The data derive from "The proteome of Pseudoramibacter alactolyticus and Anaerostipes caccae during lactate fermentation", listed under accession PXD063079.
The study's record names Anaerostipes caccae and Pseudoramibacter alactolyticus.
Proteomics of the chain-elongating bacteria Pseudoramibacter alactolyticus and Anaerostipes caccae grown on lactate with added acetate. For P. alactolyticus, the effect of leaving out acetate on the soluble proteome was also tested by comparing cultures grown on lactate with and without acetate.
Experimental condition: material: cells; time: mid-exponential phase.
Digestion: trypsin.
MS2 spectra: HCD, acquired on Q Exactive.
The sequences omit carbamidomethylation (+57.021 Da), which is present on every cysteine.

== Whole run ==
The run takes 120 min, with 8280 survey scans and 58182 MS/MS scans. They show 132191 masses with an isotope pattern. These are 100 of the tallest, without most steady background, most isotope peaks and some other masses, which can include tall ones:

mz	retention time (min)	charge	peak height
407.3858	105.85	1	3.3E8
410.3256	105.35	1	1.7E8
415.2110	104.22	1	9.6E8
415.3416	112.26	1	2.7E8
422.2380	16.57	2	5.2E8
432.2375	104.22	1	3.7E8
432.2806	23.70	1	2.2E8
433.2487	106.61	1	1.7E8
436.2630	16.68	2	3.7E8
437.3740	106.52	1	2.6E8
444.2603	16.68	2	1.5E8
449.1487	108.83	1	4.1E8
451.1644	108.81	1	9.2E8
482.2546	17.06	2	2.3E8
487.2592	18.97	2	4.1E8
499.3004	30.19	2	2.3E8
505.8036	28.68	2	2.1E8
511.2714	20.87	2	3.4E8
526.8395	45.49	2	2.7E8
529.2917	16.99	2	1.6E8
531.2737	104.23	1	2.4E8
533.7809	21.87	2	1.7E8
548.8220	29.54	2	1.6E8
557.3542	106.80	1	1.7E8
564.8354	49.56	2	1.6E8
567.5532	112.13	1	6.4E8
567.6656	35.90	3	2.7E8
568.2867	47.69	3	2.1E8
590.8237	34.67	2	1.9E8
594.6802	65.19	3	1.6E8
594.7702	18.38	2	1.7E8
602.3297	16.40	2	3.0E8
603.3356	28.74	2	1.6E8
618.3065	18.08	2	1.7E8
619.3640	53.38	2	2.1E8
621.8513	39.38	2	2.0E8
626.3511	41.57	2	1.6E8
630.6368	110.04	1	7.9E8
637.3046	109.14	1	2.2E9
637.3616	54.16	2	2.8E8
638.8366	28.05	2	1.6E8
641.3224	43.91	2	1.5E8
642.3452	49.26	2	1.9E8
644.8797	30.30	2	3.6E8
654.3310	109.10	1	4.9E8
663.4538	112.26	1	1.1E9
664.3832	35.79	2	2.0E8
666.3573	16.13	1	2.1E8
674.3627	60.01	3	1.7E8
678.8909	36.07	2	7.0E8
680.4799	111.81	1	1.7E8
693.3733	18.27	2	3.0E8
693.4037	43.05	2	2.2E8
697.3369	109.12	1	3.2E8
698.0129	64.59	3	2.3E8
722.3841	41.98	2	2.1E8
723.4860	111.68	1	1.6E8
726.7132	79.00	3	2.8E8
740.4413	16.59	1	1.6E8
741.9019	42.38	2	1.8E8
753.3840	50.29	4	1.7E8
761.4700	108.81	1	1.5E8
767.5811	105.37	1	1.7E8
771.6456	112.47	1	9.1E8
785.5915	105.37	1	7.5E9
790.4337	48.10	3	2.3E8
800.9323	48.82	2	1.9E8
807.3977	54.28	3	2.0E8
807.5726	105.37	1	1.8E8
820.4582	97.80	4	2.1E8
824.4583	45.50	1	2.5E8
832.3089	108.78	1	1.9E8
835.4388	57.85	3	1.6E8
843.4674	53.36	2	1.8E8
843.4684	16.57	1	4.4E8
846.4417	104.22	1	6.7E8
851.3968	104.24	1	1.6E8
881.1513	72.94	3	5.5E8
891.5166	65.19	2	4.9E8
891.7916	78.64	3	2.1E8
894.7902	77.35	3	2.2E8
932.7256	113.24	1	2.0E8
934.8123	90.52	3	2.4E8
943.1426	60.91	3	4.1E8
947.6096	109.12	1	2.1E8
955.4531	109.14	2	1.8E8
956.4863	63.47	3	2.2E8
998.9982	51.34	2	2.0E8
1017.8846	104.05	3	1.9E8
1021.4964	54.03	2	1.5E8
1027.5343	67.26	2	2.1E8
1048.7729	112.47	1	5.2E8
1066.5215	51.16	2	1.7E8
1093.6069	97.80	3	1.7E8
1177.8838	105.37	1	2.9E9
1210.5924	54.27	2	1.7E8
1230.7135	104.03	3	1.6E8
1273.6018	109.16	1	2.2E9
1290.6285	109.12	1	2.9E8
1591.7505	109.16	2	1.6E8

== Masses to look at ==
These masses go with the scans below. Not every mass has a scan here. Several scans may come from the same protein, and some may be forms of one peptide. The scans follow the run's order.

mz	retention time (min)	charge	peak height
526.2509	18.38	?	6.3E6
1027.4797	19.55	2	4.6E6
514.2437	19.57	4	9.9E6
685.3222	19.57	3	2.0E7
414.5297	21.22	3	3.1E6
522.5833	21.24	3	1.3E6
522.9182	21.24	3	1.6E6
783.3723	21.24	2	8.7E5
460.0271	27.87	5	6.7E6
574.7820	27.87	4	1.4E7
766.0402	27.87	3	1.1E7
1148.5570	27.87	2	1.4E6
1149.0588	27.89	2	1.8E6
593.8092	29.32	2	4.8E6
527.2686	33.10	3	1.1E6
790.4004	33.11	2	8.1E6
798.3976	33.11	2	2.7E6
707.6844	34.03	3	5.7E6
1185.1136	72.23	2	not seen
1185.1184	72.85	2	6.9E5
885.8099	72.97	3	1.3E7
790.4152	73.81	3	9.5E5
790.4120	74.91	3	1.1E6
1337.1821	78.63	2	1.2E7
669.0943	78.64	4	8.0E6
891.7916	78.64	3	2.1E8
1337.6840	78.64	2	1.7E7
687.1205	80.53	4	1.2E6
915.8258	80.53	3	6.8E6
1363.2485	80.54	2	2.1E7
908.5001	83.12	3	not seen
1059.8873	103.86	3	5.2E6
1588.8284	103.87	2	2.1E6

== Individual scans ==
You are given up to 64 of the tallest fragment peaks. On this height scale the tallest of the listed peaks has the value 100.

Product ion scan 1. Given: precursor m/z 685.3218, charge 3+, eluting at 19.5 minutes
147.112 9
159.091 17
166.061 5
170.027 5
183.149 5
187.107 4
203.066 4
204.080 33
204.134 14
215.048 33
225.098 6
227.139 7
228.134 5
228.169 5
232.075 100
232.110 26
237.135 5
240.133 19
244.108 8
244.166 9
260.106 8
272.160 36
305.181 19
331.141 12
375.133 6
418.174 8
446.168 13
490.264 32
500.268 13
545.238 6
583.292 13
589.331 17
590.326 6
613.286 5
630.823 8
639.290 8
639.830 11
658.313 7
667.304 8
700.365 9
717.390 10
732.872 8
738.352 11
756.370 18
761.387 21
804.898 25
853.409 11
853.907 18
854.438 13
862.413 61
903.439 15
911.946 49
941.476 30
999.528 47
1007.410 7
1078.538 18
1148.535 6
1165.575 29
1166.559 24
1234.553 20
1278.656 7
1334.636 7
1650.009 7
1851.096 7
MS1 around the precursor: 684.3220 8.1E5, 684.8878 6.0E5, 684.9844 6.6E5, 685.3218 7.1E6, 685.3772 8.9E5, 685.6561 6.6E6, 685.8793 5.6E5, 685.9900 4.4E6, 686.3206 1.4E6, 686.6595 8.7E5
Peaks accounted for: y(1) = 147.112; y(2) = 204.134; y(3) = 305.181; y(5) = 490.264; y(6) = 589.331; y(7) = 717.390; y(8) = 854.438; y(9) = 941.476; y(10) = 1078.538; y(11) = 1165.575; y(11)++ = 583.292; y(12) = 1278.656; y(12)++ = 639.830; y(13)++ = 732.872; y(14)++ = 761.387; y(15)++ = 804.898; y(16)++ = 862.413; y(17)++ = 911.946; b(2) = 232.075; b(3) = 331.141; b(4) = 446.168; y(2)-NH3 = 187.107; y(7)-NH3 = 700.365; y(11)-NH3 = 1148.535; y(12)-H2O++ = 630.823; y(16)-H2O++ = 853.409; y(16)-NH3++ = 853.907; y(17)-NH3++ = 903.439; a(2) = 204.080; a(4) = 418.174; DS internal = 203.066; SH internal = 225.098; QV internal = 228.134; CV-CO internal = 232.110; GW internal = 244.108; CV internal = 260.106; CVD internal = 375.133; immonium W = 159.091
Proposed peptide: ACVDSGWISHSHQVGQTGK
Confidence: secure, 99%
From: Electron transfer flavoprotein FAD-binding domain protein (etfA, E6MI07)

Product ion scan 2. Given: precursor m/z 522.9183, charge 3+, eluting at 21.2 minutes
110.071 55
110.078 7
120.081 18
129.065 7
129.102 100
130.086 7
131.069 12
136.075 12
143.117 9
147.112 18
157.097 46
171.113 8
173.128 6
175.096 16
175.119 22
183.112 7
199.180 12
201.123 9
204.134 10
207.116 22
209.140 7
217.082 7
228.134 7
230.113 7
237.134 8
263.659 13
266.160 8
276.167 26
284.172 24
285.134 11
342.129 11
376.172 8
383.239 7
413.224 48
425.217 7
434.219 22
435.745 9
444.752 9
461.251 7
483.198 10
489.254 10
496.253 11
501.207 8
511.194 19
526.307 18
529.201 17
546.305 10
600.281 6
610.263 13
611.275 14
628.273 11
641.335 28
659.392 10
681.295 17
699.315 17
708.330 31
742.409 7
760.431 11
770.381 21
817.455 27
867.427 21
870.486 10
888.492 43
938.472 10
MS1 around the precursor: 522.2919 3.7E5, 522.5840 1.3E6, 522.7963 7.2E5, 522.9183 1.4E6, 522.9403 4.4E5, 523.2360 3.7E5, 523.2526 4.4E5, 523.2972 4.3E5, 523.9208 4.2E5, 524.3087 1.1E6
Peaks accounted for: y(1) = 175.119; y(2) = 276.167; y(3) = 413.224; y(3)++ = 207.116; y(4) = 526.307; y(4)++ = 263.659; y(5) = 641.335; y(6) = 770.381; y(7) = 867.427; y(7)++ = 434.219; y(8) = 938.472; b(4) = 529.201; b(5) = 628.273; b(6) = 699.315; y(7)-H2O++ = 425.217; b(4)-H2O = 511.194; b(5)-H2O = 610.263; b(6)-H2O = 681.295; a(2) = 217.082; a(4) = 501.207; a(5) = 600.281; VA-CO internal = 143.117; VA internal = 171.113; HV-CO internal = 209.140; HV internal = 237.134; FH internal = 285.134; PED internal = 342.129; immonium H = 110.071; immonium F = 120.081
Proposed peptide: EDFHVAPEDIHTR via the M+1 peak
Confidence: secure, 99%
From: Electron transfer flavoprotein FAD-binding domain protein (etfA, E6MI07)

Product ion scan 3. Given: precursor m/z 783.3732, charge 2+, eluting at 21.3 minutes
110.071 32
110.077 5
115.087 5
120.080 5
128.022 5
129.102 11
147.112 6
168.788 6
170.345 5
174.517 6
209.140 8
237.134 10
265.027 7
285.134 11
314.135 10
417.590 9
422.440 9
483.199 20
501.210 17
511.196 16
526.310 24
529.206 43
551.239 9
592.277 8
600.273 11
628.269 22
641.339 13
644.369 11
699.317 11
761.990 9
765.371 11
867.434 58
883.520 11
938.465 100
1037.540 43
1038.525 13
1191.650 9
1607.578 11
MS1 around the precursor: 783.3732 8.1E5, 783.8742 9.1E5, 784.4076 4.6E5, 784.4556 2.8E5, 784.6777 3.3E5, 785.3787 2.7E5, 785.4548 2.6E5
Peaks accounted for: y(4) = 526.310; y(5) = 641.339; y(7) = 867.434; y(8) = 938.465; y(9) = 1037.540; b(4) = 529.206; b(5) = 628.269; b(6) = 699.317; b(4)-H2O = 511.196; a(4) = 501.210; HV-CO internal = 209.140; HV internal = 237.134; FH internal = 285.134; PEDIH internal = 592.277; immonium H = 110.071; immonium F = 120.080
Proposed peptide: EDFHVAPEDIHTR
Confidence: probable, 90%
From: Electron transfer flavoprotein FAD-binding domain protein (etfA, E6MI07)

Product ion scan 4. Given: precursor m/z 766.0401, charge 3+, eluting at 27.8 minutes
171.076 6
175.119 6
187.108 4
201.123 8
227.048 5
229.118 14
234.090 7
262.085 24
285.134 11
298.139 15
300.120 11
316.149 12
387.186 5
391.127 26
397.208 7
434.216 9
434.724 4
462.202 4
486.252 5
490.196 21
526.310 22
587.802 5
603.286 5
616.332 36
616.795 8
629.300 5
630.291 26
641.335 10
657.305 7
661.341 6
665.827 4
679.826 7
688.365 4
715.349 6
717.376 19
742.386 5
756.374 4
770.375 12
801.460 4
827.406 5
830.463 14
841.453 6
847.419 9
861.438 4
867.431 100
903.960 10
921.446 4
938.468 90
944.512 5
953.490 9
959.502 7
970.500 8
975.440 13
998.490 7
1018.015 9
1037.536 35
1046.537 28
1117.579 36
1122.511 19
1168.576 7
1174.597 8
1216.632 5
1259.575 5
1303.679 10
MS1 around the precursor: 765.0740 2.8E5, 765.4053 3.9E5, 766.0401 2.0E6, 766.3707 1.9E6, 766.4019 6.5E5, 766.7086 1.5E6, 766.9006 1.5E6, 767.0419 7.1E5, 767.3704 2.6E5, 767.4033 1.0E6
Compared with scan 3, the neutral mass is about 730.37 Da heavier. The peaks in common include that scan's y(4), y(5), y(7), y(8) and y(9). Shifted by that mass: that scan's b(4) to 1259.575 (b(10) here).
Peaks accounted for: y(1) = 175.119; y(4) = 526.310; y(5) = 641.335; y(6) = 770.375; y(7) = 867.431; y(7)++ = 434.216; y(8) = 938.468; y(9) = 1037.536; y(10) = 1174.597; y(10)++ = 587.802; y(11)++ = 661.341; y(14)++ = 847.419; y(15)++ = 903.960; y(16)++ = 953.490; y(17)++ = 1018.015; b(2) = 262.085; b(3) = 391.127; b(4) = 490.196; b(5) = 603.286; b(8) = 975.440; b(9) = 1122.511; b(10) = 1259.575; b(10)++ = 630.291; b(11)++ = 679.826; b(12)++ = 715.349; y(8)-NH3 = 921.446; a(2) = 234.090; a(4) = 462.202; EV-CO internal = 201.123; EV internal = 229.118; FH internal = 285.134; APE internal = 298.139; VAPE internal = 397.208; IKED internal = 486.252
Proposed peptide: TCEVIKEDFHVAPEDIHTR
Confidence: secure, 99%
From: Electron transfer flavoprotein FAD-binding domain protein (etfA, E6MI07)

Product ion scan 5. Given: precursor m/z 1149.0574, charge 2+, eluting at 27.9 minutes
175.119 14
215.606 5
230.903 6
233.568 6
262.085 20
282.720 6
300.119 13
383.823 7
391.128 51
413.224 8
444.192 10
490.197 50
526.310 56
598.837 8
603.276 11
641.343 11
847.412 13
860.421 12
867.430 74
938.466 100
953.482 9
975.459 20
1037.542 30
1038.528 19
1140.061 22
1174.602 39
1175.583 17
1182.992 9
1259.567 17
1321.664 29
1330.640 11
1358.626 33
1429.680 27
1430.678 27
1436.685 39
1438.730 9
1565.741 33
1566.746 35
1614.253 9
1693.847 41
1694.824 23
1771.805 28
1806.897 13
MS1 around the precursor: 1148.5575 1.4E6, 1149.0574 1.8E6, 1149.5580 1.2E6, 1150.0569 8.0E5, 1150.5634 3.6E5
Peaks accounted for: y(1) = 175.119; y(3) = 413.224; y(4) = 526.310; y(5) = 641.343; y(7) = 867.430; y(8) = 938.466; y(9) = 1037.542; y(10) = 1174.602; y(11) = 1321.664; y(12) = 1436.685; y(13) = 1565.741; y(14) = 1693.847; y(14)++ = 847.412; y(15) = 1806.897; y(16)++ = 953.482; b(2) = 262.085; b(3) = 391.128; b(4) = 490.197; b(5) = 603.276; b(7) = 860.421; b(8) = 975.459; b(10) = 1259.567; b(11) = 1358.626; b(12) = 1429.680; a(11) = 1330.640; p-NH3++ = 1140.061; b(12) isotope = 1430.678; y(13) isotope = 1566.746
Proposed peptide: TCEVIKEDFHVAPEDIHTR via the M+1 peak
Confidence: secure, 99%
From: Electron transfer flavoprotein FAD-binding domain protein (etfA, E6MI07)

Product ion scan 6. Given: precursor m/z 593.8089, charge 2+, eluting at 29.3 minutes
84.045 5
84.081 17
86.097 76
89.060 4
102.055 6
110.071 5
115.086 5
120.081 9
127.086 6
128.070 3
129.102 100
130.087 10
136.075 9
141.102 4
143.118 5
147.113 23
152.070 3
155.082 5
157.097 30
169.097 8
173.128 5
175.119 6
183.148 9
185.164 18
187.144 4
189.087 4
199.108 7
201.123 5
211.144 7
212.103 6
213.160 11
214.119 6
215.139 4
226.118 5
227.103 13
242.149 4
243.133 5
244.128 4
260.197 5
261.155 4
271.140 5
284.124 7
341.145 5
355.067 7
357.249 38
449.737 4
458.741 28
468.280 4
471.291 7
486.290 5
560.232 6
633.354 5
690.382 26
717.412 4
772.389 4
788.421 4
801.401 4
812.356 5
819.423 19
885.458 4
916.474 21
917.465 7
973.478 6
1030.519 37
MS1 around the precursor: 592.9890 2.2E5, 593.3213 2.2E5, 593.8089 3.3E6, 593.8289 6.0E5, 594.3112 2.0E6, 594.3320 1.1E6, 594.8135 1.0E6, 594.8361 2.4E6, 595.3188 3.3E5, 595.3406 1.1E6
Peaks accounted for: y(1) = 147.113; y(2) = 260.197; y(3) = 357.249; y(4) = 486.290; y(5) = 633.354; y(6) = 690.382; y(7) = 819.423; y(8) = 916.474; y(8)++ = 458.741; y(10) = 1030.519; b(2) = 157.097; b(3) = 214.119; b(4) = 271.140; y(1)-NH3 = 130.087; y(4)-H2O = 468.280; y(8)-H2O++ = 449.737; b(9)-H2O = 812.356; a(2) = 129.102; GP-CO internal = 127.086; GP internal = 155.082; PL-CO internal = 183.148; PE-CO internal = 199.108; PL internal = 211.144; GGP internal = 212.103; PE internal = 227.103; GPE internal = 284.124; GGPE internal = 341.145; PEGFE internal = 560.232; immonium E-H2O = 84.045; immonium K-NH3 = 84.081; immonium L/I = 86.097; immonium E = 102.055; immonium F = 120.081
Proposed peptide: GVGGPEGFEPLK
Confidence: secure, 99%
From: Electron transfer flavoprotein FAD-binding domain protein (etfA, E6MI07)

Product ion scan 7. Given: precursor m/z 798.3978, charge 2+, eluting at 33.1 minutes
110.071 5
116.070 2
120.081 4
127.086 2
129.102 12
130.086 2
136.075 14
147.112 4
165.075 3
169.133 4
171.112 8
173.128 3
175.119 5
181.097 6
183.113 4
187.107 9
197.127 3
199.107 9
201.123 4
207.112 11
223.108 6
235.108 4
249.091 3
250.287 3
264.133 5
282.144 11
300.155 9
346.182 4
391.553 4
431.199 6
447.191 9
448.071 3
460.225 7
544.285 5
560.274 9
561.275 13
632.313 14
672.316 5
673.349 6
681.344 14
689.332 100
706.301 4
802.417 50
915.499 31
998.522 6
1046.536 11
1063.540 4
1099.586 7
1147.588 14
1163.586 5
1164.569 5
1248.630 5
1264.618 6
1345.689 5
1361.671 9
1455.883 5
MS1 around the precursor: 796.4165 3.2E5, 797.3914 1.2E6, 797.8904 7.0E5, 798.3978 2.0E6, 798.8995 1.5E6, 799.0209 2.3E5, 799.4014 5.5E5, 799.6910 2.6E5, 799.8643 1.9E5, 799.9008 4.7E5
Peaks accounted for: y(1) = 175.119; y(3) = 346.182; y(4) = 460.225; y(5) = 561.275; y(6) = 632.313; y(7) = 689.332; y(8) = 802.417; y(9) = 915.499; y(11) = 1163.586; y(12) = 1264.618; y(13) = 1361.671; y(13)++ = 681.344; b(2) = 235.108; y(11)-CH4SO = 1099.586; a(2) = 207.112; IG internal = 171.112; PT-H2O internal = 181.097; PT internal = 199.107; TM[Oxidation] internal = 249.091; PTT-H2O internal = 282.144; PTT internal = 300.155; PTTM[Oxidation] internal = 447.191; PTTM[Oxidation]L internal = 560.274; immonium Y = 136.075
Proposed peptide: YAPTTM[Oxidation]LIGATNNGR
Confidence: favoured, 80%
Alternative assignments: YAP[Oxidation]TTMLIGATNNGR [outside chance, 15%]
Positional isomers that this scan does not fully resolve.
From: Electron transfer flavoprotein FAD-binding domain protein (etfA, E6MI07)

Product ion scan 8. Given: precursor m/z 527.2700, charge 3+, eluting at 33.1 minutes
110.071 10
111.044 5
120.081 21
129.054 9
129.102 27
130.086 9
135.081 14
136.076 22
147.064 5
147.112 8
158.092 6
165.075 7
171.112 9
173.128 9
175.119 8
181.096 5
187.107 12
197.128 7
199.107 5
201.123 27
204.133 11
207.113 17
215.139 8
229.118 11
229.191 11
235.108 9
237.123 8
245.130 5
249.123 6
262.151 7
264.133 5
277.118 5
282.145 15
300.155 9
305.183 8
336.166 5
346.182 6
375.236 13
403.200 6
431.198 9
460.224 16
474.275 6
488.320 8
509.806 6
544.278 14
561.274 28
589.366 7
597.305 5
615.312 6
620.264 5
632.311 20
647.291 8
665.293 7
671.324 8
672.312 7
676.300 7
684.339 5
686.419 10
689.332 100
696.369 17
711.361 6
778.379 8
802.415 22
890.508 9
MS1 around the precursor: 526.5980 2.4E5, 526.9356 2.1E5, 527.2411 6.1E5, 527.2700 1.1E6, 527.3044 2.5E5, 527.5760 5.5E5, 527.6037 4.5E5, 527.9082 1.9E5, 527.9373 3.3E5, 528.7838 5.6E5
Peaks accounted for: y(1) = 175.119; y(3) = 346.182; y(4) = 460.224; y(5) = 561.274; y(6) = 632.311; y(7) = 689.332; y(8) = 802.415; b(2) = 235.108; b(6) = 665.293; b(7) = 778.379; y(1)-NH3 = 158.092; y(7)-H2O = 671.324; y(7)-NH3 = 672.312; y(7)-H2O++ = 336.166; b(6)-H2O = 647.291; a(2) = 207.113; IG internal = 171.112; PT-H2O internal = 181.096; PT internal = 199.107; ML internal = 245.130; PTT-H2O internal = 282.145; PTT internal = 300.155; PTTM internal = 431.198; PTTML internal = 544.278; immonium Y = 136.076
Proposed peptide: YAPTTMLIGATNNGR
Confidence: secure, 99%
From: Electron transfer flavoprotein FAD-binding domain protein (etfA, E6MI07)

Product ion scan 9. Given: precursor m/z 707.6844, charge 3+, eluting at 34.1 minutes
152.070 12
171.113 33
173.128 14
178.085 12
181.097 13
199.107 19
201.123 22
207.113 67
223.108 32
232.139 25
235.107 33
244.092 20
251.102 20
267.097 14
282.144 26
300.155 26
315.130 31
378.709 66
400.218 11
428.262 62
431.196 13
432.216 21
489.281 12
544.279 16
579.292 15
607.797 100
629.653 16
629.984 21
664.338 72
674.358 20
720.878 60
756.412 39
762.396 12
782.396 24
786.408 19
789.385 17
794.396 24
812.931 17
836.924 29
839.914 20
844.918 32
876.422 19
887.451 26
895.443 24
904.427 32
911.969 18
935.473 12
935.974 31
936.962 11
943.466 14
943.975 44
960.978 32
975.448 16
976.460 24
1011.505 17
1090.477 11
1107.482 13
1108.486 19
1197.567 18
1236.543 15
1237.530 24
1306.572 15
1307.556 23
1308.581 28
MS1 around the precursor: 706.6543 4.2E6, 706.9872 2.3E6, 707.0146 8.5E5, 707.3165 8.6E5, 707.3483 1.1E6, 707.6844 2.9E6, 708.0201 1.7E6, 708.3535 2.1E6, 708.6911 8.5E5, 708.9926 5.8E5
Peaks accounted for: y(4) = 428.262; y(7) = 756.412; y(7)++ = 378.709; y(11)++ = 579.292; y(12)++ = 607.797; y(13)++ = 664.338; y(14)++ = 720.878; y(15)++ = 794.396; y(16)++ = 844.918; y(17)++ = 895.443; y(18)++ = 943.975; y(18)+++ = 629.653; b(2) = 235.107; y(12)-NH3 = 1197.567; y(15)-CH4SO++ = 762.396; y(18)-CH4SO++ = 911.969; y(18)-NH3++ = 935.473; a(2) = 207.113; IG internal = 171.113; PT-H2O internal = 181.097; PT internal = 199.107; PTT-H2O internal = 282.144; PTT internal = 300.155; y(18)+++ isotope = 629.984
Proposed peptide: YAPTTM[Oxidation]LIGATNN[Deamidated]GRDVGPR
Confidence: probable, 90%
Alternative assignments: YAP[Oxidation]TTMLIGATNN[Deamidated]GRDVGPR [outside chance, 10%]
Positional isomers that this scan does not fully resolve.
From: Electron transfer flavoprotein FAD-binding domain protein (etfA, E6MI07)

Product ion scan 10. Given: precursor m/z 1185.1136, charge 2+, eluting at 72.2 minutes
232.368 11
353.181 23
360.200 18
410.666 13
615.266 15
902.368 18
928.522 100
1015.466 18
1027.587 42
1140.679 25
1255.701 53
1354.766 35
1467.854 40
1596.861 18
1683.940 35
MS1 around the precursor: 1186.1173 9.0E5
Peaks accounted for: y(4) = 360.200; y(10) = 928.522; y(11) = 1027.587; y(12) = 1140.679; y(13) = 1255.701; y(14) = 1354.766; y(15) = 1467.854; y(17) = 1683.940; b(5) = 615.266; b(8) = 902.368; b(9) = 1015.466; b(3)-H2O = 353.181
Proposed peptide: EIQEDASELVDLVGADIIVAGGR
Confidence: probable, 90%
From: Electron transfer flavoprotein FAD-binding domain protein (etfA, E6MI07)

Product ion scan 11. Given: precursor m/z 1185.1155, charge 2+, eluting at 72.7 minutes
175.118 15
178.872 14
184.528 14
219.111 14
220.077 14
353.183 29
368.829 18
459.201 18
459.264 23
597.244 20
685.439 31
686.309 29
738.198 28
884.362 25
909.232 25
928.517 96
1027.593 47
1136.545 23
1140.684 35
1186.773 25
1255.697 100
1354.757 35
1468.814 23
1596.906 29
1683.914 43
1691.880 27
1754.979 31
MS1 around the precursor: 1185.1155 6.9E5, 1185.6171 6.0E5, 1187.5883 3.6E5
Same precursor as scan 10 and at about the same time. Shared peaks include scan 10's y(10), y(11), y(12), y(13), y(14) and y(17).
Peaks accounted for: y(1) = 175.118; y(5) = 459.264; y(7) = 685.439; y(10) = 928.517; y(11) = 1027.593; y(12) = 1140.684; y(13) = 1255.697; y(14) = 1354.757; y(16) = 1596.906; y(17) = 1683.914; y(18) = 1754.979; b(6) = 686.309; b(3)-H2O = 353.183; b(5)-H2O = 597.244; b(8)-H2O = 884.362
Proposed peptide: EIQEDASELVDLVGADIIVAGGR
Confidence: secure, 99%
From: Electron transfer flavoprotein FAD-binding domain protein (etfA, E6MI07)

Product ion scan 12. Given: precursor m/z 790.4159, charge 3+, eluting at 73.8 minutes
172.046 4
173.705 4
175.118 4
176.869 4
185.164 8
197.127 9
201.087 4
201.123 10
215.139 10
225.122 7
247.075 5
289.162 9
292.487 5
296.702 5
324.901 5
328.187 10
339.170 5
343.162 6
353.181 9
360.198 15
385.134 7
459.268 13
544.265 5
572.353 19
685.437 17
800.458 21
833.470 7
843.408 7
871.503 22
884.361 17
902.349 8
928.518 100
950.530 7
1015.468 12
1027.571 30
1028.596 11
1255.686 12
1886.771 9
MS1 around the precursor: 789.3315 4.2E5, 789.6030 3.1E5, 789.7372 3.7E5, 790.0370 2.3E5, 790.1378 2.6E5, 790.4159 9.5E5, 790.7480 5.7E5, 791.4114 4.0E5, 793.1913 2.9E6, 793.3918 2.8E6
The same neutral mass as scan 11, in a different charge state. The peaks in common include that scan's y(1), y(5), y(7), y(10), y(11) and y(13).
Peaks accounted for: y(1) = 175.118; y(3) = 289.162; y(4) = 360.198; y(5) = 459.268; y(6) = 572.353; y(7) = 685.437; y(8) = 800.458; y(9) = 871.503; y(10) = 928.518; y(11) = 1027.571; y(13) = 1255.686; b(9) = 1015.468; y(17)-H2O++ = 833.470; b(2)-H2O = 225.122; b(3)-H2O = 353.181; b(8)-H2O = 884.361; a(2) = 215.139; LVD internal = 328.187; VGAD internal = 343.162
Proposed peptide: EIQEDASELVDLVGADIIVAGGR
Confidence: secure, 99%
From: Electron transfer flavoprotein FAD-binding domain protein (etfA, E6MI07)

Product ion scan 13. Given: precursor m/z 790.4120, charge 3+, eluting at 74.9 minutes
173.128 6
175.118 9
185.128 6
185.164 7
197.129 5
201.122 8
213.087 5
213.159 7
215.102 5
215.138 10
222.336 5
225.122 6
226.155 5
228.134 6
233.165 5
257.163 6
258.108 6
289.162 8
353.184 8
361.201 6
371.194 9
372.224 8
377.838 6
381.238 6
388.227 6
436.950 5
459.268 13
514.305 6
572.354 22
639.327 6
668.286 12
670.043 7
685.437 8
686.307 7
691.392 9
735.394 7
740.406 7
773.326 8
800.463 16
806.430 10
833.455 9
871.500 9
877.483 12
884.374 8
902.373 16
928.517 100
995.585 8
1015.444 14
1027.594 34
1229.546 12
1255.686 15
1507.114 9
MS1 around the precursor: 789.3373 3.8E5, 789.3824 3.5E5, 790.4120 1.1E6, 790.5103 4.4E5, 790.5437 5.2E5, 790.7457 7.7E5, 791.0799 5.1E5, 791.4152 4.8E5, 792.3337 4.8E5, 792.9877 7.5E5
Same neutral mass as scan 10, in a different charge state, but 3 min later. Shared peaks include scan 10's b(8), b(9), y(10), y(11) and y(13).
Peaks accounted for: y(1) = 175.118; y(3) = 289.162; y(5) = 459.268; y(6) = 572.354; y(7) = 685.437; y(8) = 800.463; y(9) = 871.500; y(10) = 928.517; y(11) = 1027.594; y(11)++ = 514.305; y(13) = 1255.686; b(3) = 371.194; b(6) = 686.307; b(7) = 773.326; b(8) = 902.373; b(9) = 1015.444; b(11) = 1229.546; y(17)-H2O++ = 833.455; b(2)-H2O = 225.122; b(3)-H2O = 353.184; b(6)-H2O = 668.286; b(8)-H2O = 884.374; a(2) = 215.138; LV-CO internal = 185.164; LV internal = 213.159; VD internal = 215.102; VGA internal = 228.134; QE internal = 258.108
Proposed peptide: EIQEDASELVDLVGADIIVAGGR
Confidence: secure, 99%
From: Electron transfer flavoprotein FAD-binding domain protein (etfA, E6MI07)

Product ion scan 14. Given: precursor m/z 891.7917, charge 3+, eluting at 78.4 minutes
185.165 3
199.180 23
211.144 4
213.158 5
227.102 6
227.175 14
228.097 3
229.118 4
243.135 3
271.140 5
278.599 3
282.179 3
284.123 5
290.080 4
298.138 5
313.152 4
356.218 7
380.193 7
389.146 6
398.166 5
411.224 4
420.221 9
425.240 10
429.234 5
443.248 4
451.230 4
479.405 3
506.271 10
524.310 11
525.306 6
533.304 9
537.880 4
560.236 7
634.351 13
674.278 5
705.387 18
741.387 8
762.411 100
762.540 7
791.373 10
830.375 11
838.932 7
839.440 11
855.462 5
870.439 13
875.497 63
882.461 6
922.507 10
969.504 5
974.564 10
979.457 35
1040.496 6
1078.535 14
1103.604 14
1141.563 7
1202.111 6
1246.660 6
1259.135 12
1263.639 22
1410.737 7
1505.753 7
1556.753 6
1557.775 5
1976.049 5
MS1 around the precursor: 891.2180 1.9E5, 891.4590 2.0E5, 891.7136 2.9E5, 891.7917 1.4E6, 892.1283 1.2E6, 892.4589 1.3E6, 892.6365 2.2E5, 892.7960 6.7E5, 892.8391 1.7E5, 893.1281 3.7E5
Peaks accounted for: y(4) = 420.221; y(5) = 533.304; y(6) = 634.351; y(7) = 705.387; y(8) = 762.411; y(9) = 875.497; y(10) = 974.564; y(11) = 1103.604; y(12) = 1263.639; y(14) = 1505.753; y(17)++ = 922.507; y(22)++ = 1202.111; y(24)++ = 1259.135; b(4) = 271.140; b(9) = 830.375; b(11) = 1040.496; b(14) = 1410.737; VL-CO internal = 185.165; PL internal = 211.144; VL internal = 213.158; PE internal = 227.102; EV internal = 229.118; EL internal = 243.135; GPE internal = 284.123; CE internal = 290.080; CEV internal = 389.146; PEGFE internal = 560.236
Proposed peptide: GVGGPEGFEPLKELCEVLGATLGTSR
Confidence: secure, 99%
From: Electron transfer flavoprotein FAD-binding domain protein (etfA, E6MI07)

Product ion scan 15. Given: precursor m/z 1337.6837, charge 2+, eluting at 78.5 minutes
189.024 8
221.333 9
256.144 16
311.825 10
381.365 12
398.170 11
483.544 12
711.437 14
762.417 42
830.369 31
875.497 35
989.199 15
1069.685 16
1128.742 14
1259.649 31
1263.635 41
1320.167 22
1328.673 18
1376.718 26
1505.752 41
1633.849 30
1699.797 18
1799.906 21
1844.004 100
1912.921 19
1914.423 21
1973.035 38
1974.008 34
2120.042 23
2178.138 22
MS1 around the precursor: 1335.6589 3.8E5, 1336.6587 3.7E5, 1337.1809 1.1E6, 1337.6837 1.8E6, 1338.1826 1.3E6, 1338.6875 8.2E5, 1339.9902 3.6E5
Peaks accounted for: y(8) = 762.417; y(9) = 875.497; y(12) = 1263.635; y(13) = 1376.718; y(14) = 1505.752; y(15) = 1633.849; y(17) = 1844.004; y(18) = 1973.035; b(9) = 830.369; b(16) = 1699.797; p-NH3++ = 1328.673
Proposed peptide: GVGGPEGFEPLKELCEVLGATLGTSR via the M+1 peak
Confidence: probable, 90%
From: Electron transfer flavoprotein FAD-binding domain protein (etfA, E6MI07)

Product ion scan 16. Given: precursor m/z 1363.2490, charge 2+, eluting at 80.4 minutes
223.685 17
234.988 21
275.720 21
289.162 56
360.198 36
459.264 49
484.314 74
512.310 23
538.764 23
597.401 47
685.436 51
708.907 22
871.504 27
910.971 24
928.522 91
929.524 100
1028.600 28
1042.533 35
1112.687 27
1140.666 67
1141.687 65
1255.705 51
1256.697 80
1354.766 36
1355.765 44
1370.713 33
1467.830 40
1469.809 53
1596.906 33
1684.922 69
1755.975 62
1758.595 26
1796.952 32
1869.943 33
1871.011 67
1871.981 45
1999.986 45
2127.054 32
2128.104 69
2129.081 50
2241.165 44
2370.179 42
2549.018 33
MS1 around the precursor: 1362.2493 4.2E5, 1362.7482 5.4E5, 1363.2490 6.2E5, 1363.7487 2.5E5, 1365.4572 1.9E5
Peaks accounted for: y(3) = 289.162; y(4) = 360.198; y(5) = 459.264; y(7) = 685.436; y(9) = 871.504; y(10) = 928.522; y(12) = 1140.666; y(13) = 1255.705; y(14) = 1354.766; y(15) = 1467.830; y(16) = 1596.906; y(21) = 2128.104; y(22) = 2241.165; y(23) = 2370.179; b(4) = 484.314; b(5) = 597.401; b(12) = 1370.713; b(16) = 1796.952; y(10) isotope = 929.524; y(13) isotope = 1256.697; y(14) isotope = 1355.765
Proposed peptide: LIKEIQ[Deamidated]EDASELVDLVGADIIVAGGR via the M+1 peak
Confidence: probable, 90%
From: Electron transfer flavoprotein FAD-binding domain protein (etfA, E6MI07)

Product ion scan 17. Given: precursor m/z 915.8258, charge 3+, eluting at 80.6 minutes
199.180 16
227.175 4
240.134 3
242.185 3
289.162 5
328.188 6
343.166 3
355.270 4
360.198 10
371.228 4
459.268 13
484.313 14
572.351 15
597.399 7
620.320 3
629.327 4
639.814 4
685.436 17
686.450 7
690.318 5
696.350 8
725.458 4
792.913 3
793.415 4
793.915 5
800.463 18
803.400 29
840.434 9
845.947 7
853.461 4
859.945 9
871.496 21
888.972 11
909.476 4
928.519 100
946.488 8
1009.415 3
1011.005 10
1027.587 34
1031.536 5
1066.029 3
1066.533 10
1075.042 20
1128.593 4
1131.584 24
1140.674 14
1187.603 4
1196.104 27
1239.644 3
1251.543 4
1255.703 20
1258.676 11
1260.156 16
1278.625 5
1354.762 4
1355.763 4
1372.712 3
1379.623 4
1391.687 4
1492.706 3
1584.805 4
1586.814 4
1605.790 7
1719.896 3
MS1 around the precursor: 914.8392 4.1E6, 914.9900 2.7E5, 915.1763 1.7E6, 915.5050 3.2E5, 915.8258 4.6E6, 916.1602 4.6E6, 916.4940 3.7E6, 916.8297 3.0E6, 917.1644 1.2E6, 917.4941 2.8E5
Compared with scan 12, the neutral mass is about 376.23 Da heavier. The peaks in common include scan 12's y(5), y(6), y(7), y(8), y(9), y(10), y(11) and y(13). Shifted by that mass: that scan's b(9) to 1391.687 (b(12) here).
Peaks accounted for: y(3) = 289.162; y(4) = 360.198; y(5) = 459.268; y(6) = 572.351; y(7) = 685.436; y(8) = 800.463; y(9) = 871.496; y(10) = 928.519; y(11) = 1027.587; y(12) = 1140.674; y(13) = 1255.703; y(14) = 1354.762; y(17)++ = 853.461; y(18)++ = 888.972; y(19)++ = 946.488; y(20)++ = 1011.005; y(21)++ = 1075.042; y(22)++ = 1131.584; y(23)++ = 1196.104; y(24)++ = 1260.156; y(24)+++ = 840.434; b(2) = 227.175; b(3) = 355.270; b(4) = 484.313; b(5) = 597.399; b(6) = 725.458; b(11) = 1278.625; b(11)++ = 639.814; b(12) = 1391.687; b(12)++ = 696.350; b(14) = 1605.790; b(14)++ = 803.400; b(15)++ = 859.945; b(16)++ = 909.476; y(21)-H2O++ = 1066.029; y(21)-NH3++ = 1066.533; y(23)-NH3++ = 1187.603; a(2) = 199.180; IK internal = 242.185; LVD internal = 328.188; IKE internal = 371.228; y(14) isotope = 1355.763
Proposed peptide: LIKEIQEDASELVDLVGADIIVAGGR plus a sodium ion in place of a proton (+21.982 Da), site not determined
Confidence: probable, 90%
From: Electron transfer flavoprotein FAD-binding domain protein (etfA, E6MI07)

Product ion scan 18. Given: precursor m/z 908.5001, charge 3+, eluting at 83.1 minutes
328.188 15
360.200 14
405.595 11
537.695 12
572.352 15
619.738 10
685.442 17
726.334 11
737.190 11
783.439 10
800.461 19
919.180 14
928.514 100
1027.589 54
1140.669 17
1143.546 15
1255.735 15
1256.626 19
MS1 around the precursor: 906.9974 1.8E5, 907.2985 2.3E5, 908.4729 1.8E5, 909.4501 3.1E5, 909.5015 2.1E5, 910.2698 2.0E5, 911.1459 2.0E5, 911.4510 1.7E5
Relative to scan 17, this peptide measures about 21.98 Da lighter. The peaks in common include scan 17's y(4), y(6), y(7), y(8), y(10), y(11) and y(12). Moved by the same mass: that scan's b(11) to 1256.626.
Peaks accounted for: y(4) = 360.200; y(6) = 572.352; y(7) = 685.442; y(8) = 800.461; y(10) = 928.514; y(11) = 1027.589; y(12) = 1140.669; b(11) = 1256.626; y(8)-NH3 = 783.439; LVD internal = 328.188
Proposed peptide: LIKEIQEDASELVDLVGADIIVAGGR
Confidence: probable, 90%
From: Electron transfer flavoprotein FAD-binding domain protein (etfA, E6MI07)

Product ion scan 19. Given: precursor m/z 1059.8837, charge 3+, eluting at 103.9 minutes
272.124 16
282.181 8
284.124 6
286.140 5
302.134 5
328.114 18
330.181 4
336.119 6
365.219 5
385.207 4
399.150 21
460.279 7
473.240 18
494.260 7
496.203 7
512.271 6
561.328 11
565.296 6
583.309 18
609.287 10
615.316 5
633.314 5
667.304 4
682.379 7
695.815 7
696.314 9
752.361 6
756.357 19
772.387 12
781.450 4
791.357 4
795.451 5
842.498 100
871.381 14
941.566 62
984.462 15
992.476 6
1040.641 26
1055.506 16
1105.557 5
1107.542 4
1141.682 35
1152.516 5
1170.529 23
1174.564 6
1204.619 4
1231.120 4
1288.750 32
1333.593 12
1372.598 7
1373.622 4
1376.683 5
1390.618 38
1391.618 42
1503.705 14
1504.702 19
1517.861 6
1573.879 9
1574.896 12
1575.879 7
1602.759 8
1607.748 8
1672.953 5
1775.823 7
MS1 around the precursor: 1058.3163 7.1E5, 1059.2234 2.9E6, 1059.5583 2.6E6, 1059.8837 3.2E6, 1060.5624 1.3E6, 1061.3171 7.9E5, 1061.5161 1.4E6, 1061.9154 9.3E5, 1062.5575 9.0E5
Peaks accounted for: y(4) = 460.279; y(5) = 561.328; y(8) = 842.498; y(9) = 941.566; y(10) = 1040.641; y(11) = 1141.682; y(12) = 1288.750; y(15) = 1573.879; y(16) = 1672.953; b(3) = 328.114; b(4) = 399.150; b(5) = 496.203; b(6) = 609.287; b(7) = 756.357; b(8) = 871.381; b(9) = 984.462; b(10) = 1055.506; b(11) = 1170.529; b(12) = 1333.593; b(13) = 1390.618; b(14) = 1503.705; b(15) = 1602.759; b(11)-H2O = 1152.516; b(13)-H2O = 1372.598; VGD internal = 272.124; API internal = 282.181; PDA internal = 284.124; GDL internal = 286.140; TEA internal = 302.134; DYG internal = 336.119; IVGD internal = 385.207; PIFD internal = 473.240; PDAPI internal = 494.260; PALTE internal = 512.271; PALTEA internal = 583.309; b(13) isotope = 1391.618; b(14) isotope = 1504.702
Proposed peptide: DPDAPIFDIADYGIVGDLFTVVPALTEAIK via the M+2 peak
Confidence: probable, 90%
Alternative assignments: PDDAPIFDIADYGIVGDLFTVVPALTEAIK via the M+2 peak [outside chance, 10%]
These differ by one swap of neighbours.
From: Electron transfer flavoprotein FAD-binding domain protein (etfA, E6MI07)

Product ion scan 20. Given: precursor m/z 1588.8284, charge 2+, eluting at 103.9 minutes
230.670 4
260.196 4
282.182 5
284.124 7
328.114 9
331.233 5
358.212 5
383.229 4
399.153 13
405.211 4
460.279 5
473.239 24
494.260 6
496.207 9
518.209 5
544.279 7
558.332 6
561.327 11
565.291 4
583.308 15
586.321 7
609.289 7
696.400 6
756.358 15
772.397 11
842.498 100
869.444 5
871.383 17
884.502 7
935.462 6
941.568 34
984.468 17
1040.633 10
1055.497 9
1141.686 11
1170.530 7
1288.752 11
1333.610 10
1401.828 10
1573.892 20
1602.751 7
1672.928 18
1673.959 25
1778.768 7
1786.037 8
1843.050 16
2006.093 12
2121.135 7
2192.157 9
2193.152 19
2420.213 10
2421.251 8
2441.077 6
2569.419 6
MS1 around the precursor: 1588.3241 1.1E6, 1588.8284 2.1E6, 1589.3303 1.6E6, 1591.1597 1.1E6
Peaks accounted for: y(2) = 260.196; y(3) = 331.233; y(4) = 460.279; y(5) = 561.327; y(8) = 842.498; y(9) = 941.568; y(10) = 1040.633; y(11) = 1141.686; y(12) = 1288.752; y(13) = 1401.828; y(15) = 1573.892; y(16) = 1672.928; y(17) = 1786.037; y(18) = 1843.050; y(19) = 2006.093; y(20) = 2121.135; y(21) = 2192.157; b(3) = 328.114; b(4) = 399.153; b(5) = 496.207; b(6) = 609.289; b(7) = 756.358; b(8) = 871.383; b(9) = 984.468; b(10) = 1055.497; b(11) = 1170.530; b(12) = 1333.610; b(15) = 1602.751; y(17)-H2O++ = 884.502; API internal = 282.182; PDA internal = 284.124; PIF internal = 358.212; PALT internal = 383.229; PIFD internal = 473.239; PDAPI internal = 494.260; PALTEA internal = 583.308; PIFDI internal = 586.321; y(21) isotope = 2193.152
Proposed peptide: DPDAPIFDIADYGIVGDLFTVVPALTEAIK via the M+1 peak
Confidence: secure, 99%
From: Electron transfer flavoprotein FAD-binding domain protein (etfA, E6MI07)

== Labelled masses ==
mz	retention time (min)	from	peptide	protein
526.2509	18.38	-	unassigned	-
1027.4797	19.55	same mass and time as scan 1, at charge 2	ACVDSGWISHSHQVGQTGK	etfA
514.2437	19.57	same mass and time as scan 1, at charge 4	ACVDSGWISHSHQVGQTGK	etfA
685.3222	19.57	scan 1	ACVDSGWISHSHQVGQTGK	etfA
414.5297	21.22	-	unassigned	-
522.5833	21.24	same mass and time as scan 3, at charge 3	EDFHVAPEDIHTR	etfA
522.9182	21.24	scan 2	EDFHVAPEDIHTR via the M+1 peak	etfA
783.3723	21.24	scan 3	EDFHVAPEDIHTR	etfA
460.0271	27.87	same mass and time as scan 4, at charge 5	TCEVIKEDFHVAPEDIHTR	etfA
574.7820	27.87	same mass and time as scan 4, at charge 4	TCEVIKEDFHVAPEDIHTR	etfA
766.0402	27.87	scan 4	TCEVIKEDFHVAPEDIHTR	etfA
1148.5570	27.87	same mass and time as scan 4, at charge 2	TCEVIKEDFHVAPEDIHTR	etfA
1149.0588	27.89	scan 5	TCEVIKEDFHVAPEDIHTR via the M+1 peak	etfA
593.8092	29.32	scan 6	GVGGPEGFEPLK	etfA
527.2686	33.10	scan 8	YAPTTMLIGATNNGR	etfA
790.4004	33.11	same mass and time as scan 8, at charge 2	YAPTTMLIGATNNGR	etfA
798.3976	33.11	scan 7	YAPTTM[Oxidation]LIGATNNGR (site uncertain)	etfA
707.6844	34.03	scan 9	YAPTTM[Oxidation]LIGATNN[Deamidated]GRDVGPR (site uncertain)	etfA
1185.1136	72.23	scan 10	EIQEDASELVDLVGADIIVAGGR	etfA
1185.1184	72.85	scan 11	EIQEDASELVDLVGADIIVAGGR	etfA
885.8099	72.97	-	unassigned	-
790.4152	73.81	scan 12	EIQEDASELVDLVGADIIVAGGR	etfA
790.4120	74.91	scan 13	EIQEDASELVDLVGADIIVAGGR	etfA
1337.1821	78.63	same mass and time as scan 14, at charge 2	GVGGPEGFEPLKELCEVLGATLGTSR	etfA
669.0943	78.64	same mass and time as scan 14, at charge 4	GVGGPEGFEPLKELCEVLGATLGTSR	etfA
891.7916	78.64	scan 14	GVGGPEGFEPLKELCEVLGATLGTSR	etfA
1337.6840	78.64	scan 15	GVGGPEGFEPLKELCEVLGATLGTSR via the M+1 peak	etfA
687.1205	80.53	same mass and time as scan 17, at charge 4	LIKEIQEDASELVDLVGADIIVAGGR and a sodium ion in place of a proton (+21.982 Da), position not fixed by the fragments	etfA
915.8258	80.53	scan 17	LIKEIQEDASELVDLVGADIIVAGGR with a sodium ion in place of a proton (+21.982 Da); the site is not settled	etfA
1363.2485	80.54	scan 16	LIKEIQ[Deamidated]EDASELVDLVGADIIVAGGR via the M+1 peak	etfA
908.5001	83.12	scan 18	LIKEIQEDASELVDLVGADIIVAGGR	etfA
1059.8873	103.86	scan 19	DPDAPIFDIADYGIVGDLFTVVPALTEAIK via the M+2 peak	etfA
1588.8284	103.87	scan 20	DPDAPIFDIADYGIVGDLFTVVPALTEAIK via the M+1 peak	etfA

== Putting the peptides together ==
- Scans 1, 2, 3, 4, 5, 6, 7, 8, 9, 10, 11, 12, 13, 14, 15, 16, 17, 18, 19 and 20: 10 peptides of Electron transfer flavoprotein FAD-binding domain protein (etfA, E6MI07). These scans cover residues 93-112, 179-268 and 302-331 of its 335 residues.